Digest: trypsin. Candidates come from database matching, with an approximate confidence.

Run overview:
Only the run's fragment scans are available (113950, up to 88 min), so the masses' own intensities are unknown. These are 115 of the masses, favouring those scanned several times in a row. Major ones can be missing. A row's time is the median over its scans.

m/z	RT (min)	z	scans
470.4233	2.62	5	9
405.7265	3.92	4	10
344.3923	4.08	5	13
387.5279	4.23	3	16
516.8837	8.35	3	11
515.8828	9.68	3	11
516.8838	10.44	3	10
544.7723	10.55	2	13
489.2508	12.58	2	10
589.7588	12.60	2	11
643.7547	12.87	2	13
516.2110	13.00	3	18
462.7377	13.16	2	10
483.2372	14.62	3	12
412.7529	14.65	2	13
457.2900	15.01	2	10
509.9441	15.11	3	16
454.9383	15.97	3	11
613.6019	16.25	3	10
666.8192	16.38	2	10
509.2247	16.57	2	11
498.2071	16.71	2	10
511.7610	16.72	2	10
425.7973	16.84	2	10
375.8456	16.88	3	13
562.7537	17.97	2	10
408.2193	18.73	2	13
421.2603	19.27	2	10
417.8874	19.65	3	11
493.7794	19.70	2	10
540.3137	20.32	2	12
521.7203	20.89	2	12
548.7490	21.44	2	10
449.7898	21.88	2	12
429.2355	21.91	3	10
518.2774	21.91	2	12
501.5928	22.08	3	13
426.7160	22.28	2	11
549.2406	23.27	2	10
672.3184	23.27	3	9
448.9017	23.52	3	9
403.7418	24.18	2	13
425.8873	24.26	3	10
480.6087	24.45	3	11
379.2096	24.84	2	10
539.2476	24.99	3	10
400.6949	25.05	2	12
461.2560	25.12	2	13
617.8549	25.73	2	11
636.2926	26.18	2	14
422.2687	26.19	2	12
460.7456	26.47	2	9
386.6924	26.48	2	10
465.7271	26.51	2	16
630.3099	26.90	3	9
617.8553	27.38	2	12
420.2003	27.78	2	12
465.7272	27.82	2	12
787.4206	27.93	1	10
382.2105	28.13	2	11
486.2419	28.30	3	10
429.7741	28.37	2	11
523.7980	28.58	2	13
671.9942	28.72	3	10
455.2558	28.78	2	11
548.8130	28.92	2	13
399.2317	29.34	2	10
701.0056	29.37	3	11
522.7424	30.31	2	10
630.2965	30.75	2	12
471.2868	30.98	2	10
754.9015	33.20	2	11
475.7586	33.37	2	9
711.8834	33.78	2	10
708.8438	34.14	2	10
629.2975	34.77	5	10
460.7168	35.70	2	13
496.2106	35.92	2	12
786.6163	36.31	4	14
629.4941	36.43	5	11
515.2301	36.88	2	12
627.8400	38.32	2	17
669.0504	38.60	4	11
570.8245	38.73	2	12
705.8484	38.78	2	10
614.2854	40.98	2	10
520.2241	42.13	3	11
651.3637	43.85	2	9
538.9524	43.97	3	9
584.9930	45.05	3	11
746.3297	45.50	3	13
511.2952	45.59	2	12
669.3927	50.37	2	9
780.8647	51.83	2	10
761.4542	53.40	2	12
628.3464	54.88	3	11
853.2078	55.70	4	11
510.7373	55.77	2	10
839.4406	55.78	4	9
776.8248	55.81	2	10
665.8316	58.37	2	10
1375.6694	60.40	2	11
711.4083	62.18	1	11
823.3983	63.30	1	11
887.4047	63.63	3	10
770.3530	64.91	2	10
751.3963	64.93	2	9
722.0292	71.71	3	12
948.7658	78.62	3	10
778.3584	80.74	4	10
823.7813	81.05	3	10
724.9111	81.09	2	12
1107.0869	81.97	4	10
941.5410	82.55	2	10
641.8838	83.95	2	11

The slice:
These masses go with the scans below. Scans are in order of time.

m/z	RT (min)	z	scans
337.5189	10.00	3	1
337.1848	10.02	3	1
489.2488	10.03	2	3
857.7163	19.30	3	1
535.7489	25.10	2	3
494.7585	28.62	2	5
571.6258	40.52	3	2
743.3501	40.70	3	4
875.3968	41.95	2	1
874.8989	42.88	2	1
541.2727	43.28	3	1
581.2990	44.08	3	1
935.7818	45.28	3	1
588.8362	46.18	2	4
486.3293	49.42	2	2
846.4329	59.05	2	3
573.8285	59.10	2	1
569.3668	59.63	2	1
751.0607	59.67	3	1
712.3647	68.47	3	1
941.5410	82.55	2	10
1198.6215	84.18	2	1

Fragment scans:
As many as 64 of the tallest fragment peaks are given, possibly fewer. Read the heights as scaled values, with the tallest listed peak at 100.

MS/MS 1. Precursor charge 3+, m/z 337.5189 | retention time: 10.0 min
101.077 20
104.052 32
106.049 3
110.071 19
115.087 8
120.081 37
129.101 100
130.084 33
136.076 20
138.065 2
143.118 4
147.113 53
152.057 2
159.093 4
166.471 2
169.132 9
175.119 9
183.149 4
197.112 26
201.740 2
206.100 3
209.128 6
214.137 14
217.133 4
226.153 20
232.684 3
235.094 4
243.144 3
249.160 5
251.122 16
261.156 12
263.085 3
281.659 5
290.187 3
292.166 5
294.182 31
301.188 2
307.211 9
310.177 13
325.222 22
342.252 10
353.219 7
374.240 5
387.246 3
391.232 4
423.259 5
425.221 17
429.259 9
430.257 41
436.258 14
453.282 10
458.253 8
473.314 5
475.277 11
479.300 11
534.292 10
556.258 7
Explained peaks:
y1 +K: 147.113
y2 +F: 294.182
y3 +M: 425.221
y4 +M: 556.258
b2 +KP: 226.153
b3 +V: 325.222
b4 +Q: 453.282
y1-H2O: 129.101
y1-NH3: 130.084
b2-NH3: 209.128
b3-H2O: 307.211
b4-NH3: 436.258
immonium M: 104.052
immonium F: 120.081
Peptide call: KPVQMMFK via the M+2 peak, confident, 99%

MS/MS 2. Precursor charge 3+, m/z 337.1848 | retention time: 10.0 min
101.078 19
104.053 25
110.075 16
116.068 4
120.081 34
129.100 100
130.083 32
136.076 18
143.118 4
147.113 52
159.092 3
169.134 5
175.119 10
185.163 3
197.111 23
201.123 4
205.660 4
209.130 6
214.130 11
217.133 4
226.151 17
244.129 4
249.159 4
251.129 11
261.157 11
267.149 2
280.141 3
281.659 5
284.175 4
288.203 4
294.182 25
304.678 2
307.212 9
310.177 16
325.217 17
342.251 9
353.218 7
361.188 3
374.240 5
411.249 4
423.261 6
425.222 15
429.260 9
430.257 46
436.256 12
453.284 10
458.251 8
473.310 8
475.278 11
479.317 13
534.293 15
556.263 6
Explained peaks:
y1 +K: 147.113
y2 +F: 294.182
y3 +M: 425.222
y4 +M: 556.263
b2 +KP: 226.151
b3 +V: 325.217
b4 +Q: 453.284
b2-NH3: 209.130
b3-H2O: 307.212
b4-NH3: 436.256
immonium M: 104.053
immonium F: 120.081
Peptide call: KPVQMMFK via the M+1 peak, confident, 99%

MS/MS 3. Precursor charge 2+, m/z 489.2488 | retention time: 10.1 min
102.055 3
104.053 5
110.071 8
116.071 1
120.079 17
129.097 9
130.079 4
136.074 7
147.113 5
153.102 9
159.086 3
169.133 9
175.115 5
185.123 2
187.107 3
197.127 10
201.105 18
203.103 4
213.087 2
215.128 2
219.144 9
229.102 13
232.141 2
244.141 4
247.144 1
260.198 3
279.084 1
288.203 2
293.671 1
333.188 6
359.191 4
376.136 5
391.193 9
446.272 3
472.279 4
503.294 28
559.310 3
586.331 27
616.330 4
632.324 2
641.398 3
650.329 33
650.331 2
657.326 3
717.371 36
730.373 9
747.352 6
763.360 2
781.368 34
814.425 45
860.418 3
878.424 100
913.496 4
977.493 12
Explained peaks:
y2 +GR: 232.141
y3 +T: 333.188
y4 +I: 446.272
y5 +G: 503.294
y6 +M(+15.99): 650.329
y7 +M: 781.368
y7(2+): 391.193
y8 +P: 878.424
b2 +VP: 197.127
y4-NH3(2+): 215.128
y6-CH4SO: 586.331
y6-H2O: 632.324
y7-CH4SO: 717.371
y7-H2O: 763.360
y7-CH4SO(2+): 359.191
y8-CH4SO: 814.425
y8-H2O: 860.418
a2: 169.133
precursor: 977.493
PM-CO internal: 201.105
PM internal: 229.102
MM(+15.99) internal: 279.084
PMM(+15.99) internal: 376.136
immonium M: 104.053
Peptide call: VPMM(+15.99)GITGR, confident, 99%

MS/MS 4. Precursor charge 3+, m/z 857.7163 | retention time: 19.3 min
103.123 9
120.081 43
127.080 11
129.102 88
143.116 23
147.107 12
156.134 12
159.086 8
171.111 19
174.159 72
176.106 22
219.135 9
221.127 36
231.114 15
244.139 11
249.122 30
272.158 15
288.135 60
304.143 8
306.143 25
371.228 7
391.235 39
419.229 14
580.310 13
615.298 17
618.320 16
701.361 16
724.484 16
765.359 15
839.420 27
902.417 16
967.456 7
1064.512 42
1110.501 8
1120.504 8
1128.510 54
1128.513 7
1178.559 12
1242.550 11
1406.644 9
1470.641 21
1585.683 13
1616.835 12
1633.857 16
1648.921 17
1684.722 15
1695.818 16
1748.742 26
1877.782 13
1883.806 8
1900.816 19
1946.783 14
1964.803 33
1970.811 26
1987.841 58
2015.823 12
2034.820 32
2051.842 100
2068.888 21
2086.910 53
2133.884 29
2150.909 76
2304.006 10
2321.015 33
Explained peaks:
y5: 618.320
y6 +M(+15.99): 765.359
y7 +H: 902.417
y9 +PE: 1128.510
y10 +N: 1242.550
y12 +NN: 1470.641
y13 +D: 1585.683
y14 +Y: 1748.742
y15 +E: 1877.782
y16 +S: 1964.803
y17 +S: 2051.842
y18 +V: 2150.909
y20 +GI: 2321.015
b2 +FT: 249.122
b3 +G: 306.143
b4 +I: 419.229
y6-CH4SO: 701.361
y8-CH4SO: 967.456
y9-CH4SO: 1064.512
y9-H2O: 1110.501
y10-CH4SO: 1178.559
y12-CH4SO: 1406.644
y16-CH4SO: 1900.816
y16-H2O: 1946.783
y17-CH4SO: 1987.841
y17-NH3: 2034.820
y18-CH4SO: 2086.910
y18-NH3: 2133.884
y20-NH3: 2304.006
b2-H2O: 231.114
b3-H2O: 288.135
a2: 221.127
a4: 391.235
TGIV internal: 371.228
immonium F: 120.081
Peptide call: FTGIVSSEYDNNNPEHM(+15.99)SNLER via the M+2 peak, confident, 99%

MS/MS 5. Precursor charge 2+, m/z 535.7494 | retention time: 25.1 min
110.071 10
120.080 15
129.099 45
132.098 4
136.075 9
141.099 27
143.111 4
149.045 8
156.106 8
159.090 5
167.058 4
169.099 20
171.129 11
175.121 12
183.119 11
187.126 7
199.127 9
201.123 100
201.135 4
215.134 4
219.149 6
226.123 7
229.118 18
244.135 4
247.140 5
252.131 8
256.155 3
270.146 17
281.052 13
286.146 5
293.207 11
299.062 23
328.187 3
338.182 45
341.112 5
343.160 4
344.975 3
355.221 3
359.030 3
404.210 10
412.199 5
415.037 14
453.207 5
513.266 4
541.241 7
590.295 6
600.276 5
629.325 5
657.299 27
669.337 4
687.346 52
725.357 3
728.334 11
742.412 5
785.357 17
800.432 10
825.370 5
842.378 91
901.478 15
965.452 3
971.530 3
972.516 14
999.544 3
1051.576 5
Explained peaks:
y1 +R: 175.121
y2 +Y: 338.182
y3 +D: 453.207
y4 +F: 600.276
y5 +G: 657.299
y6 +A: 728.334
y7 +G: 785.357
y8 +G: 842.378
b2 +DL: 229.118
b4 +GG: 343.160
a2: 201.123
immonium F: 120.080
immonium Y: 136.075
Peptide call: DLGGAGFDYR, confident, 99%

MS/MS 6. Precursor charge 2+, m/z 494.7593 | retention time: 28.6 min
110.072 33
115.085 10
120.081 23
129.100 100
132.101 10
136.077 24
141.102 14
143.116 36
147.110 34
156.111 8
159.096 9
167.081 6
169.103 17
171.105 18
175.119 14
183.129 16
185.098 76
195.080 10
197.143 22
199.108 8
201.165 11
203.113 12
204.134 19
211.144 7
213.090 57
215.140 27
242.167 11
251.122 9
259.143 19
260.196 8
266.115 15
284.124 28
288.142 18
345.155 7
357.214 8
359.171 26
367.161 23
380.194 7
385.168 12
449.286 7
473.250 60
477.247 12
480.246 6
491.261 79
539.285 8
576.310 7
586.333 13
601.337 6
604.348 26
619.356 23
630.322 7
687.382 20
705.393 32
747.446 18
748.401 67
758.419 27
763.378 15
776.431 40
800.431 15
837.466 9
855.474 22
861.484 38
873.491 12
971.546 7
Explained peaks:
y2 +GK: 204.134
y4 +PW(+3.99): 491.261
y5 +L: 604.348
y6 +T: 705.393
y7 +A: 776.431
y8 +P: 873.491
b2 +DP: 213.090
b3 +A: 284.124
b4 +T: 385.168
y4-H2O: 473.250
y6-H2O: 687.382
y7-H2O: 758.419
y8-H2O: 855.474
b2-H2O: 195.080
b3-H2O: 266.115
b4-H2O: 367.161
b5-H2O: 480.246
PW(+3.99)G internal: 345.155
Peptide call: DPATLPW(+3.99)GK, probable, 90%

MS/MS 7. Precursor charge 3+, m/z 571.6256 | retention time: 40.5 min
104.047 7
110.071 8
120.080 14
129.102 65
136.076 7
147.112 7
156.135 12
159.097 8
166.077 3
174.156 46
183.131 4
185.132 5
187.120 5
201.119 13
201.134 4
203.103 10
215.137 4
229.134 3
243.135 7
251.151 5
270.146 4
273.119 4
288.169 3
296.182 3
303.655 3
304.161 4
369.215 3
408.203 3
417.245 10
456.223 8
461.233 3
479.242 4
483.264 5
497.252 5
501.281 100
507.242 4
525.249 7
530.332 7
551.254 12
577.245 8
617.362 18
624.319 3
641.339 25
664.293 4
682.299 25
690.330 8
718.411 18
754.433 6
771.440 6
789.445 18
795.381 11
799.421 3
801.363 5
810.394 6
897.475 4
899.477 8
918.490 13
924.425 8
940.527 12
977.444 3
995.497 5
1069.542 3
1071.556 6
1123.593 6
Explained peaks:
y2 +ER: 304.161
y3 +I: 417.245
y4 +L: 530.332
y5 +S: 617.362
y6 +T: 718.411
y7 +A: 789.445
y8 +E: 918.490
b2 +LH: 251.151
b5 +GNE: 551.254
b6 +M: 682.299
b7 +L: 795.381
b8 +E: 924.425
y7-H2O: 771.440
b6-H2O: 664.293
b9-H2O: 977.444
immonium H: 110.071
Peptide call: LHGNEMLEATSLIER, confident, 99%

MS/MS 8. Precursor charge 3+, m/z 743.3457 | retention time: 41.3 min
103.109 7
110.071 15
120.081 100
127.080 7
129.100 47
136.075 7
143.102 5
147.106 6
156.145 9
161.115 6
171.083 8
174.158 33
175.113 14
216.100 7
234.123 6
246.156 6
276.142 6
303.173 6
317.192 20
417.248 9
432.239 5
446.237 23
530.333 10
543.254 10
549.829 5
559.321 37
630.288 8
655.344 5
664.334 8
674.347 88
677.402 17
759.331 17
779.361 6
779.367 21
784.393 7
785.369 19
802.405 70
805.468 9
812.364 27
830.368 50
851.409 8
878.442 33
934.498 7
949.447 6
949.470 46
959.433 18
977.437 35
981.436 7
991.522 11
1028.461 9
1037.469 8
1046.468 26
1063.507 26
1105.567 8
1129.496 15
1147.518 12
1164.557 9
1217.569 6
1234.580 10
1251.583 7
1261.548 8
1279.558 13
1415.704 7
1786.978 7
Explained peaks:
y2 +AR: 246.156
y3 +A: 317.192
y4 +E: 446.237
y5 +L: 559.321
y6 +D: 674.347
y7 +Q: 802.405
y8 +F: 949.470
y9 +N: 1063.507
y10 +T: 1164.557
y11 +S: 1251.583
b4: 543.254
b5 +S: 630.288
b6 +E: 759.331
b7 +A: 830.368
b8 +F: 977.437
b11 +STN: 1279.558
y7-H2O: 784.393
y7-NH3: 785.369
y11-NH3: 1234.580
b7-H2O: 812.364
b8-H2O: 959.433
b9-H2O: 1046.468
b10-H2O: 1147.518
b11-H2O: 1261.548
TN internal: 216.100
immonium H: 110.071
immonium F: 120.081
immonium Y: 136.075
Peptide call: ELYHSEAFSTNFQDLEAAR, confident, 99%

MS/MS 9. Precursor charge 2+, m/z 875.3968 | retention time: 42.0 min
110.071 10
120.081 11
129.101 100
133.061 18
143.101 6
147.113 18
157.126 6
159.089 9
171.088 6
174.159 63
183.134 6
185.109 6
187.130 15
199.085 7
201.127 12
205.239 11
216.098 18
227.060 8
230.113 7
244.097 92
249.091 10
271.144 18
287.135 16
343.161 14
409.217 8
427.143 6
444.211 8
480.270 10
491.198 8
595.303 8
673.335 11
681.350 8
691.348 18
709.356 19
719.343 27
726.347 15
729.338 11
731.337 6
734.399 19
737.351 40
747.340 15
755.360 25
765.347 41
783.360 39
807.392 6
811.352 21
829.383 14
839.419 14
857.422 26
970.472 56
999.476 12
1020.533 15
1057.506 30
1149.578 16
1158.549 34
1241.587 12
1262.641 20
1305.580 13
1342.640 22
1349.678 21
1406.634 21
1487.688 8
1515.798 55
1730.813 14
Explained peaks:
y1 +K: 147.113
y5: 595.303
y6 +M: 726.347
y8 +PF: 970.472
y9 +S: 1057.506
y10 +T: 1158.549
y11 +M(+15.99): 1305.580
y12 +T: 1406.634
b2 +DQ: 244.097
b3 +V: 343.161
b4 +T: 444.211
y1-H2O: 129.101
y11-CH4SO: 1241.587
y12-CH4SO: 1342.640
y13-H2O: 1487.688
a2: 216.098
PFMD internal: 491.198
immonium F: 120.081
Peptide call: DQVTM(+15.99)TSPFMDAYVK via the M+1 peak, confident, 99%

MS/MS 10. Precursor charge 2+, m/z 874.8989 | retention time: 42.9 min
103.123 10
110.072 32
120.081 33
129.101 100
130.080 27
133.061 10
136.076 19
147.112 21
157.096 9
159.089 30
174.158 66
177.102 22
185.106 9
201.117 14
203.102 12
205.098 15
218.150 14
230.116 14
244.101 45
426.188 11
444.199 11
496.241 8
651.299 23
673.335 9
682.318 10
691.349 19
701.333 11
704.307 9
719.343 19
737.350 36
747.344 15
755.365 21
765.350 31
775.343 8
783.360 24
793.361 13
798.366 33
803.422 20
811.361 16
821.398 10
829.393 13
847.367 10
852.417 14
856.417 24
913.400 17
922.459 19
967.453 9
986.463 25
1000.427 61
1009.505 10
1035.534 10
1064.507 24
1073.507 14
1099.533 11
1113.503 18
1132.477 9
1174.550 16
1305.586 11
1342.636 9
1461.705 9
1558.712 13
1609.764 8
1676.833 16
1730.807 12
Explained peaks:
y1 +K: 147.112
y8: 986.463
y9 +S: 1073.507
y10 +T: 1174.550
y11 +M: 1305.586
y1-H2O: 129.101
y9-CH4SO: 1009.505
y12-CH4SO: 1342.636
immonium F: 120.081
immonium Y: 136.076
Peptide call: DQVTMTSPFM(+15.99)DAYVK, likely, 65% / DQVTMTSP(+15.99)FMDAYVK, unlikely, 10%
The doubt is over which residue is modified.

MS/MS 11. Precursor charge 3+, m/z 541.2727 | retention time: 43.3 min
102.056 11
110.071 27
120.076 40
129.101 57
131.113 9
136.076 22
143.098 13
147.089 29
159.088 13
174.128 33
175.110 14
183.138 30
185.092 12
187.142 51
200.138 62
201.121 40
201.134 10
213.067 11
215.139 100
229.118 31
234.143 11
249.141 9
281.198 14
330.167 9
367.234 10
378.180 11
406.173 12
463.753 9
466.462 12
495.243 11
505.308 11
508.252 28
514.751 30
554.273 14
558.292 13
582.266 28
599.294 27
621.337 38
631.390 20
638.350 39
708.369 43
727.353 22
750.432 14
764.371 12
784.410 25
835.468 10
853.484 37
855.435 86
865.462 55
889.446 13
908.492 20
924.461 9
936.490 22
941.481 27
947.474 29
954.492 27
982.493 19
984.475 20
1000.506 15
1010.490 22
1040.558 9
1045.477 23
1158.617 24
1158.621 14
Explained peaks:
y5: 599.294
y6 +Q: 727.353
y8 +TL: 941.481
y9 +V: 1040.558
b5: 582.266
y3-NH3: 378.180
y8-NH3: 924.461
b7-H2O: 764.371
a5: 554.273
immonium E: 102.056
immonium H: 110.071
immonium Y: 136.076
Peptide call: PAEFHVTLQGFGYR, possible, 60%

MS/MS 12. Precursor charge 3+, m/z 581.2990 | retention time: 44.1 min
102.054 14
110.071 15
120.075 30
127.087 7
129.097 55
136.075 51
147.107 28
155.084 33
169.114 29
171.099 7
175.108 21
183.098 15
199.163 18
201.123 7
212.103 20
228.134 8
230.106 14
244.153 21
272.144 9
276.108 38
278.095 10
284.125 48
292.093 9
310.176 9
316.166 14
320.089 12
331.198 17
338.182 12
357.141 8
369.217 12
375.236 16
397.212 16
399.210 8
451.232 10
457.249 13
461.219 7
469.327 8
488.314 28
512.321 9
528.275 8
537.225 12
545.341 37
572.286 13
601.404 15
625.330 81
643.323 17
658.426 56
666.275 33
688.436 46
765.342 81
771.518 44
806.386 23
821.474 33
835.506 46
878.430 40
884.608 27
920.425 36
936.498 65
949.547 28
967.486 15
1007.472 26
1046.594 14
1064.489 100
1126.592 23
Explained peaks:
y2 +YK: 310.176
y3 +F: 457.249
y4 +A: 528.275
y5 +P: 625.330
b2 +SL: 201.123
b3 +H: 338.182
b5 +FS: 572.286
b6 +A: 643.323
b7 +Y: 806.386
b8 +N: 920.425
immonium H: 110.071
immonium Y: 136.075
Peptide call: SLHFSAYNPVPAFYK via the M+1 peak, confident, 99%

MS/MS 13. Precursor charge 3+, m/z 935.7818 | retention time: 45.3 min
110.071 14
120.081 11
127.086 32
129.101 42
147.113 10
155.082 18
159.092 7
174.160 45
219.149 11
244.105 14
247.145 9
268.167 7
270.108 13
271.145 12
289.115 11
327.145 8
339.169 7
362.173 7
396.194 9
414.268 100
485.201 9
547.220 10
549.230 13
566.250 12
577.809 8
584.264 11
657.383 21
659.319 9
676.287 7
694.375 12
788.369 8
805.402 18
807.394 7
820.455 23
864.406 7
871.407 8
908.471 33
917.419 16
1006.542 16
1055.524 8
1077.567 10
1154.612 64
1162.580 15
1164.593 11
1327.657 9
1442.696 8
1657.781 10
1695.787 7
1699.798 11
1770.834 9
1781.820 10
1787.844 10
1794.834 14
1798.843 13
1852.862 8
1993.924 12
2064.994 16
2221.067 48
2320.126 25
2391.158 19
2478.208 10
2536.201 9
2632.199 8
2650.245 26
Explained peaks:
y1 +K: 147.113
y4 +PGL: 414.268
y7 +GSV: 657.383
y8 +Y: 820.455
y9 +W: 1006.542
y10 +A: 1077.567
y11 +S: 1164.593
y12 +Y: 1327.657
y13 +D: 1442.696
y15 +SQ: 1657.781
y16 +H: 1794.834
y18 +AQ: 1993.924
y19 +A: 2064.994
y21 +GV: 2221.067
y22 +V: 2320.126
y23 +A: 2391.158
y24 +S: 2478.208
y26 +N(+0.98)G: 2650.245
b2 +GP: 155.082
b3 +N(+0.98): 270.108
b6 +GSA: 485.201
b7 +V: 584.264
y1-H2O: 129.101
y26-H2O: 2632.199
b7-H2O: 566.250
b11-H2O: 864.406
a2: 127.086
PGL internal: 268.167
immonium H: 110.071
immonium W: 159.092
Peptide call: GPN(+0.98)GSAVGVAAQHSQDYSAWYGSVPGLK via the M+1 peak, probable, 90%

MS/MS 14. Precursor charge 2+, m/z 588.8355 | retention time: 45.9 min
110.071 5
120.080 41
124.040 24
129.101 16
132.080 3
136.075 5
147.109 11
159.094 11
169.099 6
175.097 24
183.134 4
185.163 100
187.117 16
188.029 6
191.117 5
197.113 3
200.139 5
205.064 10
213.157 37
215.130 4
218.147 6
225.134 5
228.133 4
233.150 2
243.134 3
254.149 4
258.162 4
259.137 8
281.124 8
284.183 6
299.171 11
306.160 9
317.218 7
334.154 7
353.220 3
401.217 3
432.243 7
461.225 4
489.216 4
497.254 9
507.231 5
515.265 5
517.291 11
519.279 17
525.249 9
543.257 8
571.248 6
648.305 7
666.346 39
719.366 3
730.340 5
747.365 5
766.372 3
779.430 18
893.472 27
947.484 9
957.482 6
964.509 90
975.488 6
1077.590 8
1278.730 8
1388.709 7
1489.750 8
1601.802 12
Explained peaks:
y2 +AK: 218.147
y3 +V: 317.218
y4 +D: 432.243
y5 +S: 519.279
y6 +F: 666.346
y7 +L: 779.430
y8 +N: 893.472
y9 +A: 964.509
y10 +I: 1077.590
b2 +VI: 213.157
y1-H2O: 129.101
y2-H2O: 200.139
y9-NH3: 947.484
a2: 185.163
NL internal: 228.133
IAN internal: 299.171
immonium F: 120.080
Peptide call: VIANLFSDVAK, confident, 99%

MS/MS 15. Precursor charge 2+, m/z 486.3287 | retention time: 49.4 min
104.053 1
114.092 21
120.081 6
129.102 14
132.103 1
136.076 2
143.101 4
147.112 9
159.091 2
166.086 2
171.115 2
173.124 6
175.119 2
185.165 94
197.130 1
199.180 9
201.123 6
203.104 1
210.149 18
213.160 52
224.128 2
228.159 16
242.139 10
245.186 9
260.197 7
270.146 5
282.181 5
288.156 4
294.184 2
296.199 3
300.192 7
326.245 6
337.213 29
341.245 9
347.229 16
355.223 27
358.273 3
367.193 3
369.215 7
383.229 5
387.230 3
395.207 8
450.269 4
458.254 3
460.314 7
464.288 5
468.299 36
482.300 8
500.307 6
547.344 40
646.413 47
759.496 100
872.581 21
Explained peaks:
y1 +K: 147.112
y2 +I: 260.197
y3 +S: 347.229
y4 +L: 460.314
y5 +S: 547.344
y6 +V: 646.413
y7 +L: 759.496
y8 +L: 872.581
b2 +VL: 213.160
b3 +L: 326.245
y1-H2O: 129.102
a2: 185.165
SL internal: 201.123
SLS-H2O internal: 270.146
LVS-H2O internal: 282.181
SLS internal: 288.156
LVS internal: 300.192
Peptide call: VLLVSLSIK, confident, 99%

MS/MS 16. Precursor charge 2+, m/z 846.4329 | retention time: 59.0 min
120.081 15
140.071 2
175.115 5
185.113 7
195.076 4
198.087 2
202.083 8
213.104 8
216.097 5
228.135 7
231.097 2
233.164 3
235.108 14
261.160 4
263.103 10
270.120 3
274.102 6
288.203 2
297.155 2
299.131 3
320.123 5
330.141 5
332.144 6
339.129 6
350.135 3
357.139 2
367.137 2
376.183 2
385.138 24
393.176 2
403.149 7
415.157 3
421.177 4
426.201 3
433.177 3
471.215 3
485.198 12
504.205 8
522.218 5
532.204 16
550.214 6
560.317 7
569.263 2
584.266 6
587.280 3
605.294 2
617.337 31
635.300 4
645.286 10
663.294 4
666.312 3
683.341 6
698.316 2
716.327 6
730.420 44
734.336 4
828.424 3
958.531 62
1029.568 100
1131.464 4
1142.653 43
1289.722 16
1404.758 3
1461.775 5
Explained peaks:
y2 +LR: 288.203
y5 +GTN: 560.317
y6 +G: 617.337
y7 +L: 730.420
y9 +LD: 958.531
y10 +A: 1029.568
y11 +L: 1142.653
y12 +F: 1289.722
y13 +D: 1404.758
y14 +G: 1461.775
b2 +ET: 231.097
b4 +GD: 403.149
b5 +F: 550.214
b6 +L: 663.294
b7 +A: 734.336
y8-NH3: 828.424
b4-H2O: 385.138
b5-H2O: 532.204
b6-H2O: 645.286
b7-H2O: 716.327
a5: 522.218
a6: 635.300
TN-H2O internal: 198.087
TN internal: 216.097
NL internal: 228.135
FL-CO internal: 233.164
DF-CO internal: 235.108
FL internal: 261.160
DF internal: 263.103
TGD internal: 274.102
GDF internal: 320.123
GGTN internal: 330.141
immonium F: 120.081
Peptide call: ETGDFLALDLGGTNLR, confident, 99%

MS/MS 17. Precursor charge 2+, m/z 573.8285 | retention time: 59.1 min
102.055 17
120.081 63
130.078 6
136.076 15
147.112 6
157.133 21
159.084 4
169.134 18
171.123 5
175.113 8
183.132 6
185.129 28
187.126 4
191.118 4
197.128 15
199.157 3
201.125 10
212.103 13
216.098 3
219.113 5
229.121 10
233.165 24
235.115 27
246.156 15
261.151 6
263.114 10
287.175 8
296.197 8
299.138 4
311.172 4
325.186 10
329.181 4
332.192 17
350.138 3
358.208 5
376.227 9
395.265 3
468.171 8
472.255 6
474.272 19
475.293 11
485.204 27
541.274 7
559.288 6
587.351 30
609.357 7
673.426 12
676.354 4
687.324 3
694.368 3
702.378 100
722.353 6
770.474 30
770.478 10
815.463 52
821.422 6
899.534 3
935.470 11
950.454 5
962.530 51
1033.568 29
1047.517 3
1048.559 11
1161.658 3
Explained peaks:
y2 +AR: 246.156
y4 +VE: 474.272
y5 +L: 587.351
y6 +D: 702.378
y7 +I: 815.463
y8 +F: 962.530
y9 +A: 1033.568
b2 +LA: 185.129
a2: 157.133
AF-CO internal: 191.118
AF internal: 219.113
immonium E: 102.055
immonium F: 120.081
Peptide call: LAFIDLVEAR, confident, 99%

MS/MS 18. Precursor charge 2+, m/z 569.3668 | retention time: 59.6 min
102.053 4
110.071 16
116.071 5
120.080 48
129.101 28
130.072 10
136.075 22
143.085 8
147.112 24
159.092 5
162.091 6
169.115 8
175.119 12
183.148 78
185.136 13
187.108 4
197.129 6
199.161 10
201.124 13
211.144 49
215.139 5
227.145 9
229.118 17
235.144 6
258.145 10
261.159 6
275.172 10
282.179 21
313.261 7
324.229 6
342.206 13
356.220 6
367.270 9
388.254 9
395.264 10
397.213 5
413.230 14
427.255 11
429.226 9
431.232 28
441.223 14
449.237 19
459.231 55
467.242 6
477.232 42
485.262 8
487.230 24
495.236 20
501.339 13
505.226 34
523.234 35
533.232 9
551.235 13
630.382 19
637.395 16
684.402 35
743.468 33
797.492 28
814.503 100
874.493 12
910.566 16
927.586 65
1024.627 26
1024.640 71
Explained peaks:
y1 +K: 147.112
y2 +Q: 275.172
y3 +L: 388.254
y4 +L: 501.339
y5 +E: 630.382
y6 +L: 743.468
y7 +A: 814.503
y8 +L: 927.586
y9 +P: 1024.640
b2 +LP: 211.144
b3 +L: 324.229
b4 +A: 395.264
b6 +LE: 637.395
y1-H2O: 129.101
y2-NH3: 258.145
y8-NH3: 910.566
a2: 183.148
a4: 367.270
PLA internal: 282.179
LEL internal: 356.220
LALE internal: 427.255
Peptide call: LPLALELLQK, confident, 99%

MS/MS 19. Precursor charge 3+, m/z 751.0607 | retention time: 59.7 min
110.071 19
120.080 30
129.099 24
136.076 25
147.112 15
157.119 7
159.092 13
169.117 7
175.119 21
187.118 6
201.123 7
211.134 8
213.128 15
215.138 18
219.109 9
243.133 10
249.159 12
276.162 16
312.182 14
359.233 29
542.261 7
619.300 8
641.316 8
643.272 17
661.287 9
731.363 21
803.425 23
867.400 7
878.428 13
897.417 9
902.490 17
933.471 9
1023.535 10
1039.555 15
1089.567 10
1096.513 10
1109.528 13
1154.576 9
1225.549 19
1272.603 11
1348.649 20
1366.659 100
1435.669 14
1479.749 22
Explained peaks:
y1 +R: 175.119
y5: 619.300
y7 +AL: 803.425
y8 +V: 902.490
y9 +H: 1039.555
y10 +D: 1154.576
y12 +PD: 1366.659
y13 +L: 1479.749
b2 +EL: 243.133
y12-H2O: 1348.649
y13-H2O(2+): 731.363
b5-H2O: 542.261
a2: 215.138
LS internal: 201.123
immonium H: 110.071
Peptide call: ELSMVVLLPDDHVALSEVER, probable, 90%

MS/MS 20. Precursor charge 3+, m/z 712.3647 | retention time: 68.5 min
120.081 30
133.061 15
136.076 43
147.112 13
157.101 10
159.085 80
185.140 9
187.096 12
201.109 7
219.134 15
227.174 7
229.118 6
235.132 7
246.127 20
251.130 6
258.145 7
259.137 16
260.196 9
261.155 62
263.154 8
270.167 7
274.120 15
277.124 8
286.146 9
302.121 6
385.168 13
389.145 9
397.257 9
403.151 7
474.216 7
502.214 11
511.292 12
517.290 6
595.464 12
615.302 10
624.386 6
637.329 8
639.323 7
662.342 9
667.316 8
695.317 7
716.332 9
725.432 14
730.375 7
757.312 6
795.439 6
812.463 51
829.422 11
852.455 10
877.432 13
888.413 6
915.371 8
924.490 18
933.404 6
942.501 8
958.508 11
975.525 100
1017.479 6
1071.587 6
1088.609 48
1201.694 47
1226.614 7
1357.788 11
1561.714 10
Explained peaks:
y1 +K: 147.112
y2 +I: 260.196
y3 +H: 397.257
y4 +N: 511.292
y5 +L: 624.386
y6 +T: 725.432
y7 +S: 812.463
y8 +Y: 975.525
y9 +I: 1088.609
y10 +L: 1201.694
y12 +GV: 1357.788
b9: 933.404
y7-NH3: 795.439
y8-NH3: 958.508
y9-NH3: 1071.587
b9-H2O: 915.371
LI internal: 227.174
TGV internal: 258.145
SW internal: 274.120
SWD internal: 389.145
immonium Y: 136.076
Peptide call: SASWDETGVLIYSTLNHIK via the M+1 peak, confident, 99%

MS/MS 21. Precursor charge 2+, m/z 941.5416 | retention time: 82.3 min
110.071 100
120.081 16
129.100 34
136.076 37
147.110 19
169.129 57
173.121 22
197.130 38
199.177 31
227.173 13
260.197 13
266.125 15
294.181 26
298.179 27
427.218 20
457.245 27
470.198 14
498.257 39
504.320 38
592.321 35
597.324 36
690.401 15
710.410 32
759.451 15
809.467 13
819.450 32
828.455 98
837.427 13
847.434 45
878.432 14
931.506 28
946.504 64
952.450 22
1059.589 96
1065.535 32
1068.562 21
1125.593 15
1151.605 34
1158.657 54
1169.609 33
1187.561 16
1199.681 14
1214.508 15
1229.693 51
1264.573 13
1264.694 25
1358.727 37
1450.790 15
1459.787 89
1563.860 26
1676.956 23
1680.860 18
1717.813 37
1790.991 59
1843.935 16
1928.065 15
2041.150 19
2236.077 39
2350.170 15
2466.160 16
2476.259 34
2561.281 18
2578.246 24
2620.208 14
Explained peaks:
y1 +K: 147.110
y2 +F: 294.181
y3 +Y: 457.245
y6 +NYI: 847.434
y7 +V: 946.504
y8 +L: 1059.589
y9 +V: 1158.657
y10 +A: 1229.693
y11 +E: 1358.727
y12 +T: 1459.787
y14(2+) +PV: 828.455
b2 +LI: 227.173
y14-H2O(2+): 819.450
PVT internal: 298.179
PVTE internal: 427.218
PVTEA internal: 498.257
PVTEAV internal: 597.324
immonium F: 120.081
immonium Y: 136.076
Peptide call: LIPVTEAVLVNYIYFK, confident, 99%

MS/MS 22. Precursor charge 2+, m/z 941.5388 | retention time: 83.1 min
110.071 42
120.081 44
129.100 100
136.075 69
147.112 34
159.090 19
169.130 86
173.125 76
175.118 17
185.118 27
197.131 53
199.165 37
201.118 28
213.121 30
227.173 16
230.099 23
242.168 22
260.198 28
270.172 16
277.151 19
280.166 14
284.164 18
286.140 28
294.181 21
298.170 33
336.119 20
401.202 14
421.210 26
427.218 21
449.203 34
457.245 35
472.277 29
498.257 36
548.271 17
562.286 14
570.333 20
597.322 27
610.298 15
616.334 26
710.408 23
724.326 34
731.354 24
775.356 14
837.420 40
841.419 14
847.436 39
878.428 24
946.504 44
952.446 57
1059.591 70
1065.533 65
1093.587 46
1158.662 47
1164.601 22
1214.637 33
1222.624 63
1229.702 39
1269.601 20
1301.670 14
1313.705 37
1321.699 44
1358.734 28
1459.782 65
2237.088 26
Same precursor as scan 21. The peaks in common include scan 21's y3, y6, y7, y8, y9, y10, y11 and y12.
Explained peaks:
y1 +K: 147.112
y2 +F: 294.181
y3 +Y: 457.245
y4 +I: 570.333
y6 +NY: 847.436
y7 +V: 946.504
y8 +L: 1059.591
y9 +V: 1158.662
y10 +A: 1229.702
y11 +E: 1358.734
y12 +T: 1459.782
b2 +LI: 227.173
y2-NH3: 277.151
VTEA internal: 401.202
PVTE internal: 427.218
PVTEA internal: 498.257
PVTEAV internal: 597.322
immonium F: 120.081
immonium Y: 136.075
Peptide call: LIPVTEAVLVNYIYFK, confident, 99%

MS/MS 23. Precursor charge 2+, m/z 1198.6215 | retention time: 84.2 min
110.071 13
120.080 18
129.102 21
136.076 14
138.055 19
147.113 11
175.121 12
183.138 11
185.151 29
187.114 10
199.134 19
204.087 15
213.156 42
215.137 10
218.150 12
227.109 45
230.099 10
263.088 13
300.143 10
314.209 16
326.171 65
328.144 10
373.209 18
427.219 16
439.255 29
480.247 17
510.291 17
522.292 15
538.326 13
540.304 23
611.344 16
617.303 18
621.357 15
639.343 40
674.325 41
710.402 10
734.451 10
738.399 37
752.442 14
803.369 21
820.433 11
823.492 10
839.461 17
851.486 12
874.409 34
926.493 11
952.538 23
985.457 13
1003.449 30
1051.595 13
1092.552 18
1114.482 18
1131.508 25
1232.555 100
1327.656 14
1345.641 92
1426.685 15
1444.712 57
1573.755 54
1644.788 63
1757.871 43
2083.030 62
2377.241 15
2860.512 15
Explained peaks:
y1 +K: 147.113
y2 +A: 218.150
y4 +FD: 480.247
y5 +H: 617.303
y6 +G: 674.325
y7 +E: 803.369
y8 +A: 874.409
y9 +E: 1003.449
y10 +Q: 1131.508
y11 +T: 1232.555
y12 +I: 1345.641
y13 +V: 1444.712
y14 +E: 1573.755
y15 +A: 1644.788
y16 +L: 1757.871
y19 +PEV: 2083.030
y20(2+) +T: 1092.552
b3 +VLT: 314.209
b5 +PE: 540.304
b8 +VLA: 823.492
b9 +E: 952.538
b10 +V: 1051.595
y1-H2O: 129.102
y10-NH3: 1114.482
y13-H2O: 1426.685
b5-H2O: 522.292
b6-H2O: 621.357
b7-H2O: 734.451
PEV internal: 326.171
TPEV internal: 427.219
PEVL internal: 439.255
PEVLA internal: 510.291
immonium H: 110.071
immonium F: 120.080
Peptide call: VLTPEVLAEVITQEAEGHFDAK, confident, 99%

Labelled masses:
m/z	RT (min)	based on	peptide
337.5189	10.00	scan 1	KPVQMMFK via the M+2 peak
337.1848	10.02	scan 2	KPVQMMFK via the M+1 peak
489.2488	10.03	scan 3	VPMM(+15.99)GITGR
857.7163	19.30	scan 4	FTGIVSSEYDNNNPEHM(+15.99)SNLER via the M+2 peak
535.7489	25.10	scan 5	DLGGAGFDYR
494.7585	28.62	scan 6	DPATLPW(+3.99)GK
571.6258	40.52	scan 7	LHGNEMLEATSLIER
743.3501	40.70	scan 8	ELYHSEAFSTNFQDLEAAR
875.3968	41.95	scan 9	DQVTM(+15.99)TSPFMDAYVK via the M+1 peak
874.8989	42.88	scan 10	DQVTMTSPFM(+15.99)DAYVK (uncertain)
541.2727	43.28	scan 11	PAEFHVTLQGFGYR (uncertain)
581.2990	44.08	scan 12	SLHFSAYNPVPAFYK via the M+1 peak
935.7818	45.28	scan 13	GPN(+0.98)GSAVGVAAQHSQDYSAWYGSVPGLK via the M+1 peak
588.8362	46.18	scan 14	VIANLFSDVAK
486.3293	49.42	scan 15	VLLVSLSIK
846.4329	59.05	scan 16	ETGDFLALDLGGTNLR
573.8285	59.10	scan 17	LAFIDLVEAR
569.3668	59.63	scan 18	LPLALELLQK
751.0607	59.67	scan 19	ELSMVVLLPDDHVALSEVER
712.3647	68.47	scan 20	SASWDETGVLIYSTLNHIK via the M+1 peak
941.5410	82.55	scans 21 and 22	LIPVTEAVLVNYIYFK
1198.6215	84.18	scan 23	VLTPEVLAEVITQEAEGHFDAK